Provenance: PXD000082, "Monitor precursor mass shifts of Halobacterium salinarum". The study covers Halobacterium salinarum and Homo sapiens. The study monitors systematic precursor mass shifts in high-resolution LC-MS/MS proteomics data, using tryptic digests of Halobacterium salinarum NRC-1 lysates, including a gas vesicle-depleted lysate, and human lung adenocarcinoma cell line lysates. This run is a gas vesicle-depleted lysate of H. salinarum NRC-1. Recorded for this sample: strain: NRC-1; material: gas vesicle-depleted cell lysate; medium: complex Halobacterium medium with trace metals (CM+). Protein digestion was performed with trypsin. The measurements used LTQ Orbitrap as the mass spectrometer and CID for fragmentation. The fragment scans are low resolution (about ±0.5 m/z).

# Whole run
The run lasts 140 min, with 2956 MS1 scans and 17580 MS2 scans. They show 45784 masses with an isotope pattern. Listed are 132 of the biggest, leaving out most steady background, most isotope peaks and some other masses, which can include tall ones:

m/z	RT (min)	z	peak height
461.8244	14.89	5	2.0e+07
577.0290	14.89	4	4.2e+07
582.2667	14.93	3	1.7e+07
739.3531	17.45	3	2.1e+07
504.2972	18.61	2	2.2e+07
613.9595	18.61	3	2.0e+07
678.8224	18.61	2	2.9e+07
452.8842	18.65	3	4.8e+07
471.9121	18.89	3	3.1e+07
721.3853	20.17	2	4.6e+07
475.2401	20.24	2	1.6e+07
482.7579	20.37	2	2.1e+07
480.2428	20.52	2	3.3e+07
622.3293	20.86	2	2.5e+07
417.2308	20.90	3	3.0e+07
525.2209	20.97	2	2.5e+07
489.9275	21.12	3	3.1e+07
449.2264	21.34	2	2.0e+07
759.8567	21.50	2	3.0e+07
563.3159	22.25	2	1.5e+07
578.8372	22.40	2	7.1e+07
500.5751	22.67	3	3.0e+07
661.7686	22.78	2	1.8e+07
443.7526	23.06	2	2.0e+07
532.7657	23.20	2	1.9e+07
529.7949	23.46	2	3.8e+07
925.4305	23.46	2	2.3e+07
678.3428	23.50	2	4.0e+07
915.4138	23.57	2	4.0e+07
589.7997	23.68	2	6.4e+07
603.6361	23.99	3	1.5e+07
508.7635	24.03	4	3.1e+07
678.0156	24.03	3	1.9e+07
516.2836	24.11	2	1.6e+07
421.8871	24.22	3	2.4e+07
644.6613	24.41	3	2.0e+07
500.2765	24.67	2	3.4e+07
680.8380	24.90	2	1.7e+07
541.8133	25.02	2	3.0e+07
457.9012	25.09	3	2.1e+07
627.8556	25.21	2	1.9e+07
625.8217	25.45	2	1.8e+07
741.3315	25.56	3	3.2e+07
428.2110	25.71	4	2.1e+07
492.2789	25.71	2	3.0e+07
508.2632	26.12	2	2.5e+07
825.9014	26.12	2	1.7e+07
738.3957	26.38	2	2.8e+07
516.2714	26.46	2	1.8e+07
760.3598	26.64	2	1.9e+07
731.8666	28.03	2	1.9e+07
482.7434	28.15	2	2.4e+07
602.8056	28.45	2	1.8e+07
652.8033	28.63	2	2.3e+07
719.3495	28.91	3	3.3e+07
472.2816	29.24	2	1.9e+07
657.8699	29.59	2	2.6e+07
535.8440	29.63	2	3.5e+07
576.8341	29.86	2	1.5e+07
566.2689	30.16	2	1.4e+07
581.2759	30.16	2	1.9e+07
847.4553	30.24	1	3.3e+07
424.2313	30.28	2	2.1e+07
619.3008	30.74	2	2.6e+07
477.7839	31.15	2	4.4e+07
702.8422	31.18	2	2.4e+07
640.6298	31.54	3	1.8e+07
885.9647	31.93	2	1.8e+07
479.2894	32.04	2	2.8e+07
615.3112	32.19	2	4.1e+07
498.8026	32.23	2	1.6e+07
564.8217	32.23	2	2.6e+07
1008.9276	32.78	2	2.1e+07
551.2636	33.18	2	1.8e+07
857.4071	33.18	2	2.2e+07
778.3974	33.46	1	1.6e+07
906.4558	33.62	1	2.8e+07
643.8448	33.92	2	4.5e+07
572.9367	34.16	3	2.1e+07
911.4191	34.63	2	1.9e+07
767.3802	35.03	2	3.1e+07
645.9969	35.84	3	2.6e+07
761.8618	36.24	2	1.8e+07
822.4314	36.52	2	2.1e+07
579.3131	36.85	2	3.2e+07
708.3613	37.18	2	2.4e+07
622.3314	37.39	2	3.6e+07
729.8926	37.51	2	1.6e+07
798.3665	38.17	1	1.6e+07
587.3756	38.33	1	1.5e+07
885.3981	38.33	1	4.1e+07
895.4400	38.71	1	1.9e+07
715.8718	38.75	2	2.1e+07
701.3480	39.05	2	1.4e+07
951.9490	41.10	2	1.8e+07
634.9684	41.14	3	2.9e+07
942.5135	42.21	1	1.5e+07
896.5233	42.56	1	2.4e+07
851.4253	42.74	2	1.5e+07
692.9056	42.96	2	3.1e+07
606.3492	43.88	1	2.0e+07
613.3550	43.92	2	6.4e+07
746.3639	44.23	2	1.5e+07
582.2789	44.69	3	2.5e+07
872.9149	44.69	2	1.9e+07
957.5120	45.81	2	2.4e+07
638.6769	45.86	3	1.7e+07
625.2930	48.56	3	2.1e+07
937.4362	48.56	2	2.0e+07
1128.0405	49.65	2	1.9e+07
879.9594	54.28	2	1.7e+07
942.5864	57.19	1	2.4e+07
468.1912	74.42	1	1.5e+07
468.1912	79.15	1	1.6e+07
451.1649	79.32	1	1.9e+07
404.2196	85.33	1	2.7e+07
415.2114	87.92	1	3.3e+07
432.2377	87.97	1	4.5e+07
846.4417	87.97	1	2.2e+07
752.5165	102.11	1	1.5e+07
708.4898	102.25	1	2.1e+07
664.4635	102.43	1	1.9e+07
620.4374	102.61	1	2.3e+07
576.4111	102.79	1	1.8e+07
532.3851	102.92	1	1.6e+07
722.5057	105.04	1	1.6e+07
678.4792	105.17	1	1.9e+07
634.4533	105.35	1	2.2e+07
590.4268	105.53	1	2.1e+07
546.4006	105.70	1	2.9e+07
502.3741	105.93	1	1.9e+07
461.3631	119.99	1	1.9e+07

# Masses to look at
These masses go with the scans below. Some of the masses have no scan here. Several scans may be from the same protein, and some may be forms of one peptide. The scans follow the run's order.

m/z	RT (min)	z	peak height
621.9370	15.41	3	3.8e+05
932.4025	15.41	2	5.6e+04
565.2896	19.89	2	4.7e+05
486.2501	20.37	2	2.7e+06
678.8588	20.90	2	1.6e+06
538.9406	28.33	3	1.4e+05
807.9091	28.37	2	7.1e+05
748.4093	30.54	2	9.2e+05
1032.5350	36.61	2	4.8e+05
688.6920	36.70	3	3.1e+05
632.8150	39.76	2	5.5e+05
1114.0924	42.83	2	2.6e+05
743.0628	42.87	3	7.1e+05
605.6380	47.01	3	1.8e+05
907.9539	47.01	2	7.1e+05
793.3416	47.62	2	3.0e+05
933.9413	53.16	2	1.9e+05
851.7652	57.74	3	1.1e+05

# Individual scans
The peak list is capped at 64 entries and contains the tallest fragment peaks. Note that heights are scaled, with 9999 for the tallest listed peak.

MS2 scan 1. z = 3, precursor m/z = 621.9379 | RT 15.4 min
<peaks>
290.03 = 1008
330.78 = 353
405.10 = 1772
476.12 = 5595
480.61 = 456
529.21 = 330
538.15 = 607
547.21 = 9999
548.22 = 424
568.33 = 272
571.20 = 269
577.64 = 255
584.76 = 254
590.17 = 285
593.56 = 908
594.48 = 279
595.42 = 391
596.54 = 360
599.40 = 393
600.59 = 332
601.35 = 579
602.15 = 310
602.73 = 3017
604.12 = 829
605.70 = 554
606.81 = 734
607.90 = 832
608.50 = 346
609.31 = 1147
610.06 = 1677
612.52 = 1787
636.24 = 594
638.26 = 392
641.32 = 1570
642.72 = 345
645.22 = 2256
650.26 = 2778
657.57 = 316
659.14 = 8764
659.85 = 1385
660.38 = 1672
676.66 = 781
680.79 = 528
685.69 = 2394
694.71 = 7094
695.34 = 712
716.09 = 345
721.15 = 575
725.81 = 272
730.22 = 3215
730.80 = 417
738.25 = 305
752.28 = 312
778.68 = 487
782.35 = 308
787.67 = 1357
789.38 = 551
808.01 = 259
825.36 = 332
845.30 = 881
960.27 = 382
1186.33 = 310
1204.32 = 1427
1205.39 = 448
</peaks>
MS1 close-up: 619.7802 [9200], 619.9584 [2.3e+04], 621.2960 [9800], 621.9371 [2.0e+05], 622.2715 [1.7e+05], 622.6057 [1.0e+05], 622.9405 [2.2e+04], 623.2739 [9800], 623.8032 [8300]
Annotation: 547.21 [y(5)]; 659.14 [b(12)²⁺]; 694.71 [b(13)²⁺]; 476.12 [y(4)]; 730.22 [b(14)²⁺]; 602.73 [b(11)²⁺]; 650.26 [b(12)-H2O²⁺]; 685.69 [b(13)-H2O²⁺]; 405.10 [y(3)]; 1204.32 [b(11)]; 787.67 [b(15)²⁺]; 290.03 [y(2)]; 845.30 [b(8) or b(16)²⁺]; 789.38 [y(7)]; 480.61 [b(9)²⁺]; 1205.39 [b(11) 13C]; 548.22 [y(5) 13C]; 960.27 [b(9)]
Peptide: YAHGDVTTDDEIAADDR
Confidence: 99%

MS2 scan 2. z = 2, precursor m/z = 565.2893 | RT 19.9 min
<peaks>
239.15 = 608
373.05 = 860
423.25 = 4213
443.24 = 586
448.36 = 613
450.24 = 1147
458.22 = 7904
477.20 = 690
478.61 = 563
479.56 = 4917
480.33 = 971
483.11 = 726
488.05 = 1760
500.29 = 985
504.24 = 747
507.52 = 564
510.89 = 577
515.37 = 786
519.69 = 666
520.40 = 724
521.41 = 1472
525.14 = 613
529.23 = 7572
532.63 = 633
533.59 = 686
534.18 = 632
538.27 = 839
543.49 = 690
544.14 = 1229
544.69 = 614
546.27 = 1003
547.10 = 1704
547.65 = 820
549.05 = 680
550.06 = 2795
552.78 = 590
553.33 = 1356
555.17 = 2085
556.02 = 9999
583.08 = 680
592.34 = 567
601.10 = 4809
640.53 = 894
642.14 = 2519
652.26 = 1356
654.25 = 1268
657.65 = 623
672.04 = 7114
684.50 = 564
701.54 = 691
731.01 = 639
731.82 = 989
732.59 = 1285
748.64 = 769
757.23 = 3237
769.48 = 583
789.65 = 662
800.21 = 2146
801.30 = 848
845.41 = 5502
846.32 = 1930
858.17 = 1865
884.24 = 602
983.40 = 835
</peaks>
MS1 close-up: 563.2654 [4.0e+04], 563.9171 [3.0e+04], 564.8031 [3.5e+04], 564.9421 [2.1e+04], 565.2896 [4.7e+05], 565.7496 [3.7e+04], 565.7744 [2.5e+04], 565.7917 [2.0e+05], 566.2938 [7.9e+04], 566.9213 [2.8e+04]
Annotation: 556.02 [parent-H2O²⁺]; 458.22 [y(4)]; 529.23 [y(5)]; 672.04 [b(7)]; 479.56 [y(9)²⁺]; 601.10 [b(6)]; 757.23 [y(7)]; 642.14 [y(6)]; 858.17 [y(8)]; 488.05 [b(5)]; 654.25 [b(7)-H2O]; 373.05 [b(4)]; 983.40 [b(10)]; 583.08 [b(6)-H2O]; 884.24 [b(9)]
Peptide: GDVTDIAPDVK
Confidence: 99%

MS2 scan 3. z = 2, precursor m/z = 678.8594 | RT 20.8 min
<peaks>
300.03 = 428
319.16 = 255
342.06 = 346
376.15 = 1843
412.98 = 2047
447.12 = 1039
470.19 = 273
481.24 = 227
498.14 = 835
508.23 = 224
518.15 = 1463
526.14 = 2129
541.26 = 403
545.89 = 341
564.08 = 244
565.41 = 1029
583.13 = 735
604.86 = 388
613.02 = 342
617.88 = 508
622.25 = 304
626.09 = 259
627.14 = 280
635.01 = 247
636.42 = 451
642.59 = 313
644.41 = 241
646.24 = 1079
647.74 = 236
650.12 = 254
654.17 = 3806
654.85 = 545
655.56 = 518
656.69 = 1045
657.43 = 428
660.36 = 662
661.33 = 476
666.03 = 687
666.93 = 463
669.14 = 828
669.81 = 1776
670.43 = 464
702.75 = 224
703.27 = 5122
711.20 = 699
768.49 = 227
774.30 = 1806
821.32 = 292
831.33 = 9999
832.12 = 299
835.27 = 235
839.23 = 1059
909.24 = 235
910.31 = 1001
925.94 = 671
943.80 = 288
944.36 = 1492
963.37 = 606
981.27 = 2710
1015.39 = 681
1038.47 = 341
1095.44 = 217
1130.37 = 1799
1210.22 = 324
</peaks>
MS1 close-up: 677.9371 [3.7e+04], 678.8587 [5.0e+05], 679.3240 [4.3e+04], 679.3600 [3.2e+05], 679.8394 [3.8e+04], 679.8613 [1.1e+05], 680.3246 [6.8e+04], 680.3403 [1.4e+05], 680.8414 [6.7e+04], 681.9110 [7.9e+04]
Annotation: 831.33 [y(10)]; 703.27 [y(8)]; 654.17 [b(7)]; 981.27 [b(11)]; 526.14 [b(5)]; 412.98 [b(4)]; 376.15 [y(4)]; 774.30 [y(9)]; 1130.37 [y(13)]; 669.81 [parent-H2O²⁺]; 944.36 [y(11)]; 518.15 [y(6)]; 646.24 [y(7)]; 839.23 [b(9)]; 447.12 [y(5)]; 565.41 [b(6)-H2O or y(13)²⁺]; 910.31 [b(10)]; 498.14 [a(5)]; 583.13 [b(6)]; 711.20 [b(8)]; 1015.39 [y(12)]; 963.37 [b(11)-H2O]; 342.06 [b(3)]; 1038.47 [b(12)]; 622.25 [y(14)²⁺]; 821.32 [b(9)-H2O]; 319.16 [y(3)]; 1095.44 [b(13)]
Peptide: LIDALGAGQAAGGDK
Confidence: 99%

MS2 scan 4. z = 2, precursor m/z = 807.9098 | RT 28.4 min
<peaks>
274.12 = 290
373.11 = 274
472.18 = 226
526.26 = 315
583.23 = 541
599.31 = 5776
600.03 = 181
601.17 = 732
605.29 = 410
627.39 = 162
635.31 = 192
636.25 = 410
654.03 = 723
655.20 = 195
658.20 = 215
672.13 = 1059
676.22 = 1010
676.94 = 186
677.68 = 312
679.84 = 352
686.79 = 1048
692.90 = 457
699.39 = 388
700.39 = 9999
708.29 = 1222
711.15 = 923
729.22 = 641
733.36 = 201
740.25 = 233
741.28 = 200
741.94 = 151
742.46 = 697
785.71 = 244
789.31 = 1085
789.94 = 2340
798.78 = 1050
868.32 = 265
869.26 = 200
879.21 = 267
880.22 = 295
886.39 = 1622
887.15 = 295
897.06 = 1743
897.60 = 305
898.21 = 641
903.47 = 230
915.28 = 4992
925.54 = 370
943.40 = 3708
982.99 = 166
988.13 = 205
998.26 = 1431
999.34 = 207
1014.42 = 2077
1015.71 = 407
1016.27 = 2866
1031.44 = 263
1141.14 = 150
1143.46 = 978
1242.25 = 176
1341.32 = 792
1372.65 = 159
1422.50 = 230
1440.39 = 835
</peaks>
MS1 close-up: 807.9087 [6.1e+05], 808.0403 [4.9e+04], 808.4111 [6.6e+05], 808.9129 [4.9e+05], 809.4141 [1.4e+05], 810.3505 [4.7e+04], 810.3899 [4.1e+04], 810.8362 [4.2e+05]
Annotation: 700.39 [y(6)]; 599.31 [y(5)]; 915.28 [b(8)]; 943.40 [y(8)]; 1016.27 [b(9)]; 1014.42 [y(9)]; 886.39 [y(7)]; 998.26 [b(9)-H2O]; 672.13 [b(6)]; 798.78 [parent-H2O²⁺]; 686.79 [y(12)²⁺]; 1143.46 [y(10)]; 711.15 [b(7)-H2O]; 601.17 [b(5)]; 729.22 [b(7)]; 583.23 [b(5)-H2O]; 636.25 [y(11)²⁺]; 274.12 [y(2)]; 373.11 [y(3)]; 868.32 [y(7)-H2O]; 1422.50 [b(13)-H2O]
Peptide: EITQEAGWTPEVVR
Confidence: 99%

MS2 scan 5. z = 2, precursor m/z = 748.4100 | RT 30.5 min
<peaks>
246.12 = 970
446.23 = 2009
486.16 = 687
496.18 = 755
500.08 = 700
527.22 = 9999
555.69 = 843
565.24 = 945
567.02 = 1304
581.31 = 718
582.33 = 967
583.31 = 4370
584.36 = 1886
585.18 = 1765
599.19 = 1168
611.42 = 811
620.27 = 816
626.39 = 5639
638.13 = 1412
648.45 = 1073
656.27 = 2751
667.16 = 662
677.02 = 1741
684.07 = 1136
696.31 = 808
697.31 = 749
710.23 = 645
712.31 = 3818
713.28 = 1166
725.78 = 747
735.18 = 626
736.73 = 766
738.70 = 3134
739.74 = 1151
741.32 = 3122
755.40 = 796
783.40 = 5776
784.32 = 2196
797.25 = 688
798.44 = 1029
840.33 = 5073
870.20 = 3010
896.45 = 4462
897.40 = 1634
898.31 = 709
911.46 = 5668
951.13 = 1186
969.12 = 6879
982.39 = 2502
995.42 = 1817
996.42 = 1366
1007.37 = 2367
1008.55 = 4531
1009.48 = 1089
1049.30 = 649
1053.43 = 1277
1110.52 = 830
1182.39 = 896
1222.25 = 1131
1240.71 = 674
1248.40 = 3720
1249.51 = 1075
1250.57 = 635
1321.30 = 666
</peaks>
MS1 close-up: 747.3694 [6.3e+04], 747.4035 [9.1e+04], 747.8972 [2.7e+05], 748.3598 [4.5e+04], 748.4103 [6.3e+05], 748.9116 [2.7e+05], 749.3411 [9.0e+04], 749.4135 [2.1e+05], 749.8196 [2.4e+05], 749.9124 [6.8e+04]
Annotation: 527.22 [y(5)]; 911.46 [y(9)]; 626.39 [y(6)]; 840.33 [y(8)]; 741.32 [y(7)]; 870.20 [b(9)]; 656.27 [b(7)]; 982.39 [y(10)]; 638.13 [b(7)-H2O]; 567.02 [b(6)-H2O]; 1053.43 [y(11)]; 684.07 [y(14)²⁺]; 755.40 [b(8)]; 496.18 [b(5)-H2O]; 486.16 [a(5)]
Peptide: EELAAAAVDVPGVVR
Confidence: 99%

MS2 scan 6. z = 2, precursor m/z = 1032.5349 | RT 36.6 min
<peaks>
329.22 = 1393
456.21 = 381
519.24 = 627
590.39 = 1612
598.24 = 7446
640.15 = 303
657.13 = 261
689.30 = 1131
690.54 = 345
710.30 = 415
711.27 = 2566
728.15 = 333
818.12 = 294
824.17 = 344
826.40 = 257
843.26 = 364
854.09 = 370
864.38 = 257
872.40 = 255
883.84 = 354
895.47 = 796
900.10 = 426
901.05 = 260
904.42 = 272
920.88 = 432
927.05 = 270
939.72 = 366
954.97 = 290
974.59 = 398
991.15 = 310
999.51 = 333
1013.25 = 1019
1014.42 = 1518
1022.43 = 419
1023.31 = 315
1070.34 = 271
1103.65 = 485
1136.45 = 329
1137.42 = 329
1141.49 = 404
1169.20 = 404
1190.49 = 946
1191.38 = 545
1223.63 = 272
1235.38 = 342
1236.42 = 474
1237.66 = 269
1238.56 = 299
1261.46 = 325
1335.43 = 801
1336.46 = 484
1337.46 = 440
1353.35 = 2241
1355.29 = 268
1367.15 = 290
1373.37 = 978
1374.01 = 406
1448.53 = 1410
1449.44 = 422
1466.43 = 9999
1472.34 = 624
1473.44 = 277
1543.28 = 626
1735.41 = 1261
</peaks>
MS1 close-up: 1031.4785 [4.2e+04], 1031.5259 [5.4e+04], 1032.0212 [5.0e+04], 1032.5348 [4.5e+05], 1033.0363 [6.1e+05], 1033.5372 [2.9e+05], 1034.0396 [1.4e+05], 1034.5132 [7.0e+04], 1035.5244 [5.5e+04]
Annotation: 1466.43 [b(14)]; 598.24 [y(6)]; 711.27 [y(7)]; 1353.35 [b(13)]; 1448.53 [b(14)-H2O]; 329.22 [y(3)]; 1335.43 [b(13)-H2O]; 895.47 [y(9)]; 1449.44 [b(14)-H2O 13C]; 1141.49 [a(11)]; 1070.34 [b(10)]
Peptide: LLVEDGDVNDVALLPGDPGR
Confidence: 90%

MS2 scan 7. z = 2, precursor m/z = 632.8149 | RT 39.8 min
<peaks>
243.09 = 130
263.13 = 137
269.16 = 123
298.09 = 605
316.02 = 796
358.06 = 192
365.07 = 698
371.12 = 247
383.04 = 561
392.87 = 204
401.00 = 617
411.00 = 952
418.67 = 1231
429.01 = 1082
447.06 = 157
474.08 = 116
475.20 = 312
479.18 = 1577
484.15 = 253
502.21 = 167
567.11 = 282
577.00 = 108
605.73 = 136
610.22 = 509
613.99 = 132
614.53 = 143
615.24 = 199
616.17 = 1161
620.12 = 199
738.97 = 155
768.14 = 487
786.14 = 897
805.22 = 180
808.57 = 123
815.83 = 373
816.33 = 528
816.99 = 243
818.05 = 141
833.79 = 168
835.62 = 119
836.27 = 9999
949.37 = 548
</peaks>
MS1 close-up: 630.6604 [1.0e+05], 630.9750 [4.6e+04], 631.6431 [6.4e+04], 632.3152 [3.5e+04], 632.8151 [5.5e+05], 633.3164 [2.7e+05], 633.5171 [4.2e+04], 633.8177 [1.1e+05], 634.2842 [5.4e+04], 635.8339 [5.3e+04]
Annotation: 836.27 [y(7)]; 479.18 [y(4)]; 418.67 [y(7)²⁺]; 429.01 [b(4)]; 411.00 [b(4)-H2O]; 786.14 [b(7)]; 316.02 [b(3)]; 365.07 [y(3)-NH3]; 401.00 [a(4)]; 298.09 [b(3)-H2O]; 949.37 [y(8)]; 610.22 [y(5)]; 768.14 [b(7)-H2O]; 475.20 [y(8)²⁺]; 567.11 [b(10)²⁺]
Peptide: EGEIPEMPIHL
Confidence: 99%

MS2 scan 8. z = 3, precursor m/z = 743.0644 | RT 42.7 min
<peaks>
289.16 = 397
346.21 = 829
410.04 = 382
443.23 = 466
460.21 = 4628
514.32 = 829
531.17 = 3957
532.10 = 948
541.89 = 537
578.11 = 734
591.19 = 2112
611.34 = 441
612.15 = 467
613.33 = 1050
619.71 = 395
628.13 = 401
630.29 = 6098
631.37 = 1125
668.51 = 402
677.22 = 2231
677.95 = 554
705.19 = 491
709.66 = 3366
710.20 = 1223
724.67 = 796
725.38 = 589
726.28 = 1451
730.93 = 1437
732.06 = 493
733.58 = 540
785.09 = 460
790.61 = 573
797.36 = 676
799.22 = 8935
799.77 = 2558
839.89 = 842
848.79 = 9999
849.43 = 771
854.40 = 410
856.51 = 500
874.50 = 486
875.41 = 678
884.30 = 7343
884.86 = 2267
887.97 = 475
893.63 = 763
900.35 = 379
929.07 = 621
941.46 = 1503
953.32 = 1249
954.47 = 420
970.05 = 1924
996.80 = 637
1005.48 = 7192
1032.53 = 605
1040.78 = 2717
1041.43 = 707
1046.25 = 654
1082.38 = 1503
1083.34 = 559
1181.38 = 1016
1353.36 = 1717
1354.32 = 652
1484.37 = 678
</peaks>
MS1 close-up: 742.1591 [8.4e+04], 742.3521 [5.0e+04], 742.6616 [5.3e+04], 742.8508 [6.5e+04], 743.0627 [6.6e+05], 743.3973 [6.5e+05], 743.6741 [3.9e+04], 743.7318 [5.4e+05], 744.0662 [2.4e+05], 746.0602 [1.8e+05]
Annotation: 848.79 [b(18)²⁺]; 799.22 [b(17)²⁺]; 884.30 [b(19)²⁺]; 1005.48 [b(22)²⁺]; 630.29 [y(7)]; 460.21 [y(5)]; 531.17 [y(6)]; 1040.78 [b(23)²⁺]; 677.22 [b(15)²⁺]; 591.19 [b(13)²⁺]; 970.05 [b(21)²⁺]; 1353.36 [b(15)]; 941.46 [b(20)²⁺]; 1082.38 [b(12)]; 726.28 [b(8)]; 953.32 [b(11)]; 631.37 [y(7) 13C]; 613.33 [y(7)-NH3]; 1181.38 [b(13)]; 532.10 [y(6) 13C]; 839.89 [b(18)-H2O²⁺]; 346.21 [y(4)]; 875.41 [b(19)-H2O²⁺]; 797.36 [b(9)]; 1046.25 [y(11)]; 1354.32 [b(15) 13C]; 929.07 [y(20)²⁺]; 725.38 [y(8)-H2O]; 1083.34 [b(12) 13C]; 541.89 [b(12)²⁺]; 874.50 [y(9)]; 612.15 [y(7)-H2O]; 954.47 [b(11) 13C]; 854.40 [b(10)]; 289.16 [y(3)]; 619.71 [b(14)²⁺]; 410.04 [b(5)-H2O]; 900.35 [y(19)²⁺]
Peptide: VGTIGGLQAGVEVGDMIVANGAAK
Confidence: 99%

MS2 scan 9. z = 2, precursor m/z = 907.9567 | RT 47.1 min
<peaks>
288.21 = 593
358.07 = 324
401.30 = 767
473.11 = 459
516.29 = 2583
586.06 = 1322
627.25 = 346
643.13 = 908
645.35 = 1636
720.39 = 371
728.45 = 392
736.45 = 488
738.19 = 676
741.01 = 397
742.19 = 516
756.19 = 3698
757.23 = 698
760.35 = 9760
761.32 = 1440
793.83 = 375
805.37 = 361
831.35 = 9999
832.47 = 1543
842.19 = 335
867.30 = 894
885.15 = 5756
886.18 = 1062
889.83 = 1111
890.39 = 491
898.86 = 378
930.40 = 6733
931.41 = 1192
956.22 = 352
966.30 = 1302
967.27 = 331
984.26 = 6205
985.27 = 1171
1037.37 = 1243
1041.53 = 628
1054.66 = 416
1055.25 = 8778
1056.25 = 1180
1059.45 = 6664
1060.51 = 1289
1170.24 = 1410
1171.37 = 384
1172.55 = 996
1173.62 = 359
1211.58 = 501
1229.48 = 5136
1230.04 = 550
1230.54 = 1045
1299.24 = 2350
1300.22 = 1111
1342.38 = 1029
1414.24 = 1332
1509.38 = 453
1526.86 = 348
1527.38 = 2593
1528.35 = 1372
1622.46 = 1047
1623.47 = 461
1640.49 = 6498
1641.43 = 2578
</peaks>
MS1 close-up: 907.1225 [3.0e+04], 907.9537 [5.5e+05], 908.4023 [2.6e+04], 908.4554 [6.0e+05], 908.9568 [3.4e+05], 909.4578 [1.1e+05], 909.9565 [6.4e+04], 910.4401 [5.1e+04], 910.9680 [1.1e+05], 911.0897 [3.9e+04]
Annotation: 831.35 [y(7)]; 760.35 [y(6)]; 1055.25 [b(10)]; 930.40 [y(8)]; 1059.45 [y(9)]; 1640.49 [b(15)]; 984.26 [b(9)]; 885.15 [b(8)]; 1229.48 [y(11)]; 756.19 [b(7)]; 1527.38 [b(14)]; 516.29 [y(4)]; 1641.43 [b(15) 13C]; 1299.24 [b(12)]; 645.35 [y(5)]; 832.47 [y(7) 13C]; 761.32 [y(6) 13C]; 1170.24 [b(11)]; 1528.35 [b(14) 13C]; 1414.24 [b(13)]; 586.06 [b(5)]; 966.30 [b(9)-H2O]; 1060.51 [y(9) 13C]; 1037.37 [b(10)-H2O]; 931.41 [y(8) 13C]; 1056.25 [b(10) 13C]; 985.27 [b(9) 13C]; 1300.22 [b(12) 13C]; 886.18 [b(8) 13C]; 1622.46 [b(15)-H2O]; 1342.38 [y(12)]; 1172.55 [y(10)]; 643.13 [b(6)]; 867.30 [b(8)-H2O]; 401.30 [y(3)]; 757.23 [b(7) 13C]; 738.19 [b(7)-H2O]; 288.21 [y(2)]; 742.19 [y(6)-H2O]; 1211.58 [y(11)-H2O]; 736.45 [y(13)²⁺]; 1623.47 [b(15)-H2O 13C]; 473.11 [b(4)]; 1509.38 [b(14)-H2O]; 1171.37 [b(11) 13C]; 898.86 [parent-H2O²⁺]; 793.83 [y(14)²⁺]; 1173.62 [y(10) 13C]; 956.22 [a(9)]; 627.25 [y(5)-H2O]; 967.27 [b(9)-H2O 13C]
Peptide: DLDELGLEVADEDLIR
Confidence: 99%

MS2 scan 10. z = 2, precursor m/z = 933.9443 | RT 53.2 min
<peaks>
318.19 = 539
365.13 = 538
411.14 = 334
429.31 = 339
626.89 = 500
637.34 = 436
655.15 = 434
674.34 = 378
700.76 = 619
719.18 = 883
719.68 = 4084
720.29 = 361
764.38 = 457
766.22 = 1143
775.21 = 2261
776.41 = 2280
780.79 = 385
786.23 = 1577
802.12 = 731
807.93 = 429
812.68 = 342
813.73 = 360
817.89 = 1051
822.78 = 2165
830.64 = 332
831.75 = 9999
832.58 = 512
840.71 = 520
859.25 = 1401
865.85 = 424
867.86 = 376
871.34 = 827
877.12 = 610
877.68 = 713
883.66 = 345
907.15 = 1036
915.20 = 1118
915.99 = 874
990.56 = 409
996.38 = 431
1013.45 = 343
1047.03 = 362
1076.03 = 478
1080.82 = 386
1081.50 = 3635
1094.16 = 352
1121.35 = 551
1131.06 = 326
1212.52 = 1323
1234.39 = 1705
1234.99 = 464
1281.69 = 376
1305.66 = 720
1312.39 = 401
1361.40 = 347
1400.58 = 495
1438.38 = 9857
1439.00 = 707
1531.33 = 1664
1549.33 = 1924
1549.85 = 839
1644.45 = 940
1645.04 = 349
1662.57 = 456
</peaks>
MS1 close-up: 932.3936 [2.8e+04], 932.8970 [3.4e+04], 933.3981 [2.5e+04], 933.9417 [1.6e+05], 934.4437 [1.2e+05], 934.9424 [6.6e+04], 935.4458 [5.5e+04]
Compared with scan 7, the neutral mass is about 602.26 Da heavier. Shared peaks include that scan's b(7). Shifted by that mass, divided by the ion's charge: scan 7's y(4) to 1081.50 (y(9) here), y(5) to 1212.52 (y(10) here), y(7) to 1438.38 (y(12) here), y(7)²⁺ to 719.68 (y(12)²⁺ here), y(8)²⁺ to 776.41 (y(13)²⁺ here).
Annotation: 831.75 [b(15)²⁺ or y(14)-H2O²⁺]; 1438.38 [y(12)]; 719.68 [y(12)²⁺]; 1081.50 [y(9)]; 776.41 [y(13)²⁺]; 775.21 [b(14)²⁺]; 822.78 [b(15)-H2O²⁺]; 786.23 [b(7)]; 1212.52 [y(10)]; 871.34 [y(7)]; 318.19 [y(2)]; 1400.58 [b(13)-H2O]; 637.34 [b(6)-H2O]; 655.15 [b(6)]; 996.38 [b(9)]; 411.14 [b(4)-H2O]
Peptide: EGEIPEMPIHLDGMIW
Confidence: 99%

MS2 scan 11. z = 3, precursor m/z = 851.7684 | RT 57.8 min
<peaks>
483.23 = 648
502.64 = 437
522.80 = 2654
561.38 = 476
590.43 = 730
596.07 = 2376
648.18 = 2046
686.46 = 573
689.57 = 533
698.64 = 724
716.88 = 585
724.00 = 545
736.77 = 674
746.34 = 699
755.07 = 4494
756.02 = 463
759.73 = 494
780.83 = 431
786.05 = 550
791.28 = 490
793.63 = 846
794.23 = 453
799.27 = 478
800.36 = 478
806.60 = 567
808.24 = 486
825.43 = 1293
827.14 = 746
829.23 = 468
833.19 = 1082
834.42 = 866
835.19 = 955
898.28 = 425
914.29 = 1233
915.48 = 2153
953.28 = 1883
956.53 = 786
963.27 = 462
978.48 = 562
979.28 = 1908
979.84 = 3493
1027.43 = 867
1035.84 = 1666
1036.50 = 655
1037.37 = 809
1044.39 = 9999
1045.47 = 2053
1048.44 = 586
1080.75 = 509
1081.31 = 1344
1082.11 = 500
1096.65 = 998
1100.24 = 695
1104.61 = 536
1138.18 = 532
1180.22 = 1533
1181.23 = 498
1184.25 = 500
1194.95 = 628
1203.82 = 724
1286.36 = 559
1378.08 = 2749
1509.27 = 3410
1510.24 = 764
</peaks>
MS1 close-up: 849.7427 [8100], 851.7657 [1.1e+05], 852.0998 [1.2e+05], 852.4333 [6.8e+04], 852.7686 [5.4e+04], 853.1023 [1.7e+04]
Annotation: 1044.39 [y(10)]; 755.07 [b(13)²⁺]; 979.84 [y(18)²⁺]; 522.80 [y(10)²⁺]; 596.07 [b(5)]; 915.48 [y(17)²⁺]; 1045.47 [y(10) 13C]; 648.18 [y(6)]; 953.28 [b(17)²⁺]; 1035.84 [y(19)²⁺]; 1081.31 [b(9)]; 1096.65 [b(20)²⁺]; 793.63 [y(15)²⁺]; 1037.37 [b(19)-H2O²⁺]; 698.64 [b(12)²⁺]; 736.77 [y(14)²⁺]; 1194.95 [b(22)-H2O²⁺]; 1286.36 [y(12)]
Peptide: [Gln->pyro-Glu]-QLEELQDEIVSEIPADISVTDVK
Confidence: 99%

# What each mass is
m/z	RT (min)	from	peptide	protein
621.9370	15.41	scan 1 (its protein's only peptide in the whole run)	YAHGDVTTDDEIAADDR	thiR (rests on one peptide)
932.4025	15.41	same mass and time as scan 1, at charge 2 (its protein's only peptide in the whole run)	YAHGDVTTDDEIAADDR	thiR (rests on one peptide)
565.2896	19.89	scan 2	GDVTDIAPDVK	epf2
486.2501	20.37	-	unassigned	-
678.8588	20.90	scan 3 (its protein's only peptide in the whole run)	LIDALGAGQAAGGDK	DUF1028 family protein (A0A510N9N9) (rests on one peptide)
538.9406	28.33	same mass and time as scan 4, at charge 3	EITQEAGWTPEVVR	epf2
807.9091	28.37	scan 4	EITQEAGWTPEVVR	epf2
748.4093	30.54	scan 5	EELAAAAVDVPGVVR	Lrp/AsnC family transcription regulator (Q9HQB6)
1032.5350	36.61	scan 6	LLVEDGDVNDVALLPGDPGR	udp1
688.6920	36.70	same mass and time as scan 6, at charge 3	LLVEDGDVNDVALLPGDPGR	udp1
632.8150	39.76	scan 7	EGEIPEMPIHL	epf2
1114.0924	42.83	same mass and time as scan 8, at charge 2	VGTIGGLQAGVEVGDMIVANGAAK	udp1
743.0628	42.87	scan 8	VGTIGGLQAGVEVGDMIVANGAAK	udp1
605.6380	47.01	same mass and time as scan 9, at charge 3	DLDELGLEVADEDLIR	Lrp/AsnC family transcription regulator (Q9HQB6)
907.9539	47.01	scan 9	DLDELGLEVADEDLIR	Lrp/AsnC family transcription regulator (Q9HQB6)
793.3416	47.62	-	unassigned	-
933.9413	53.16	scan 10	EGEIPEMPIHLDGMIW	epf2
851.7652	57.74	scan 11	[Gln->pyro-Glu]-QLEELQDEIVSEIPADISVTDVK	epf2

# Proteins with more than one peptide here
- Scans 2, 4, 7, 10 and 11: 5 peptides of Transcription termination factor FttA (epf2, Q9HS54). These scans cover residues 7-29, 124-137, 313-323 and 436-451 of its 641 residues.
- Scans 5 and 9: 2 peptides of Lrp/AsnC family transcription regulator (VNG_1237C, Q9HQB6). These scans cover residues 83-97 and 126-141 of its 160 residues.
- Scans 6 and 8: 2 peptides of Uridine phosphorylase (udp1, Q9HP14). These scans cover residues 7-26 and 88-111 of its 258 residues.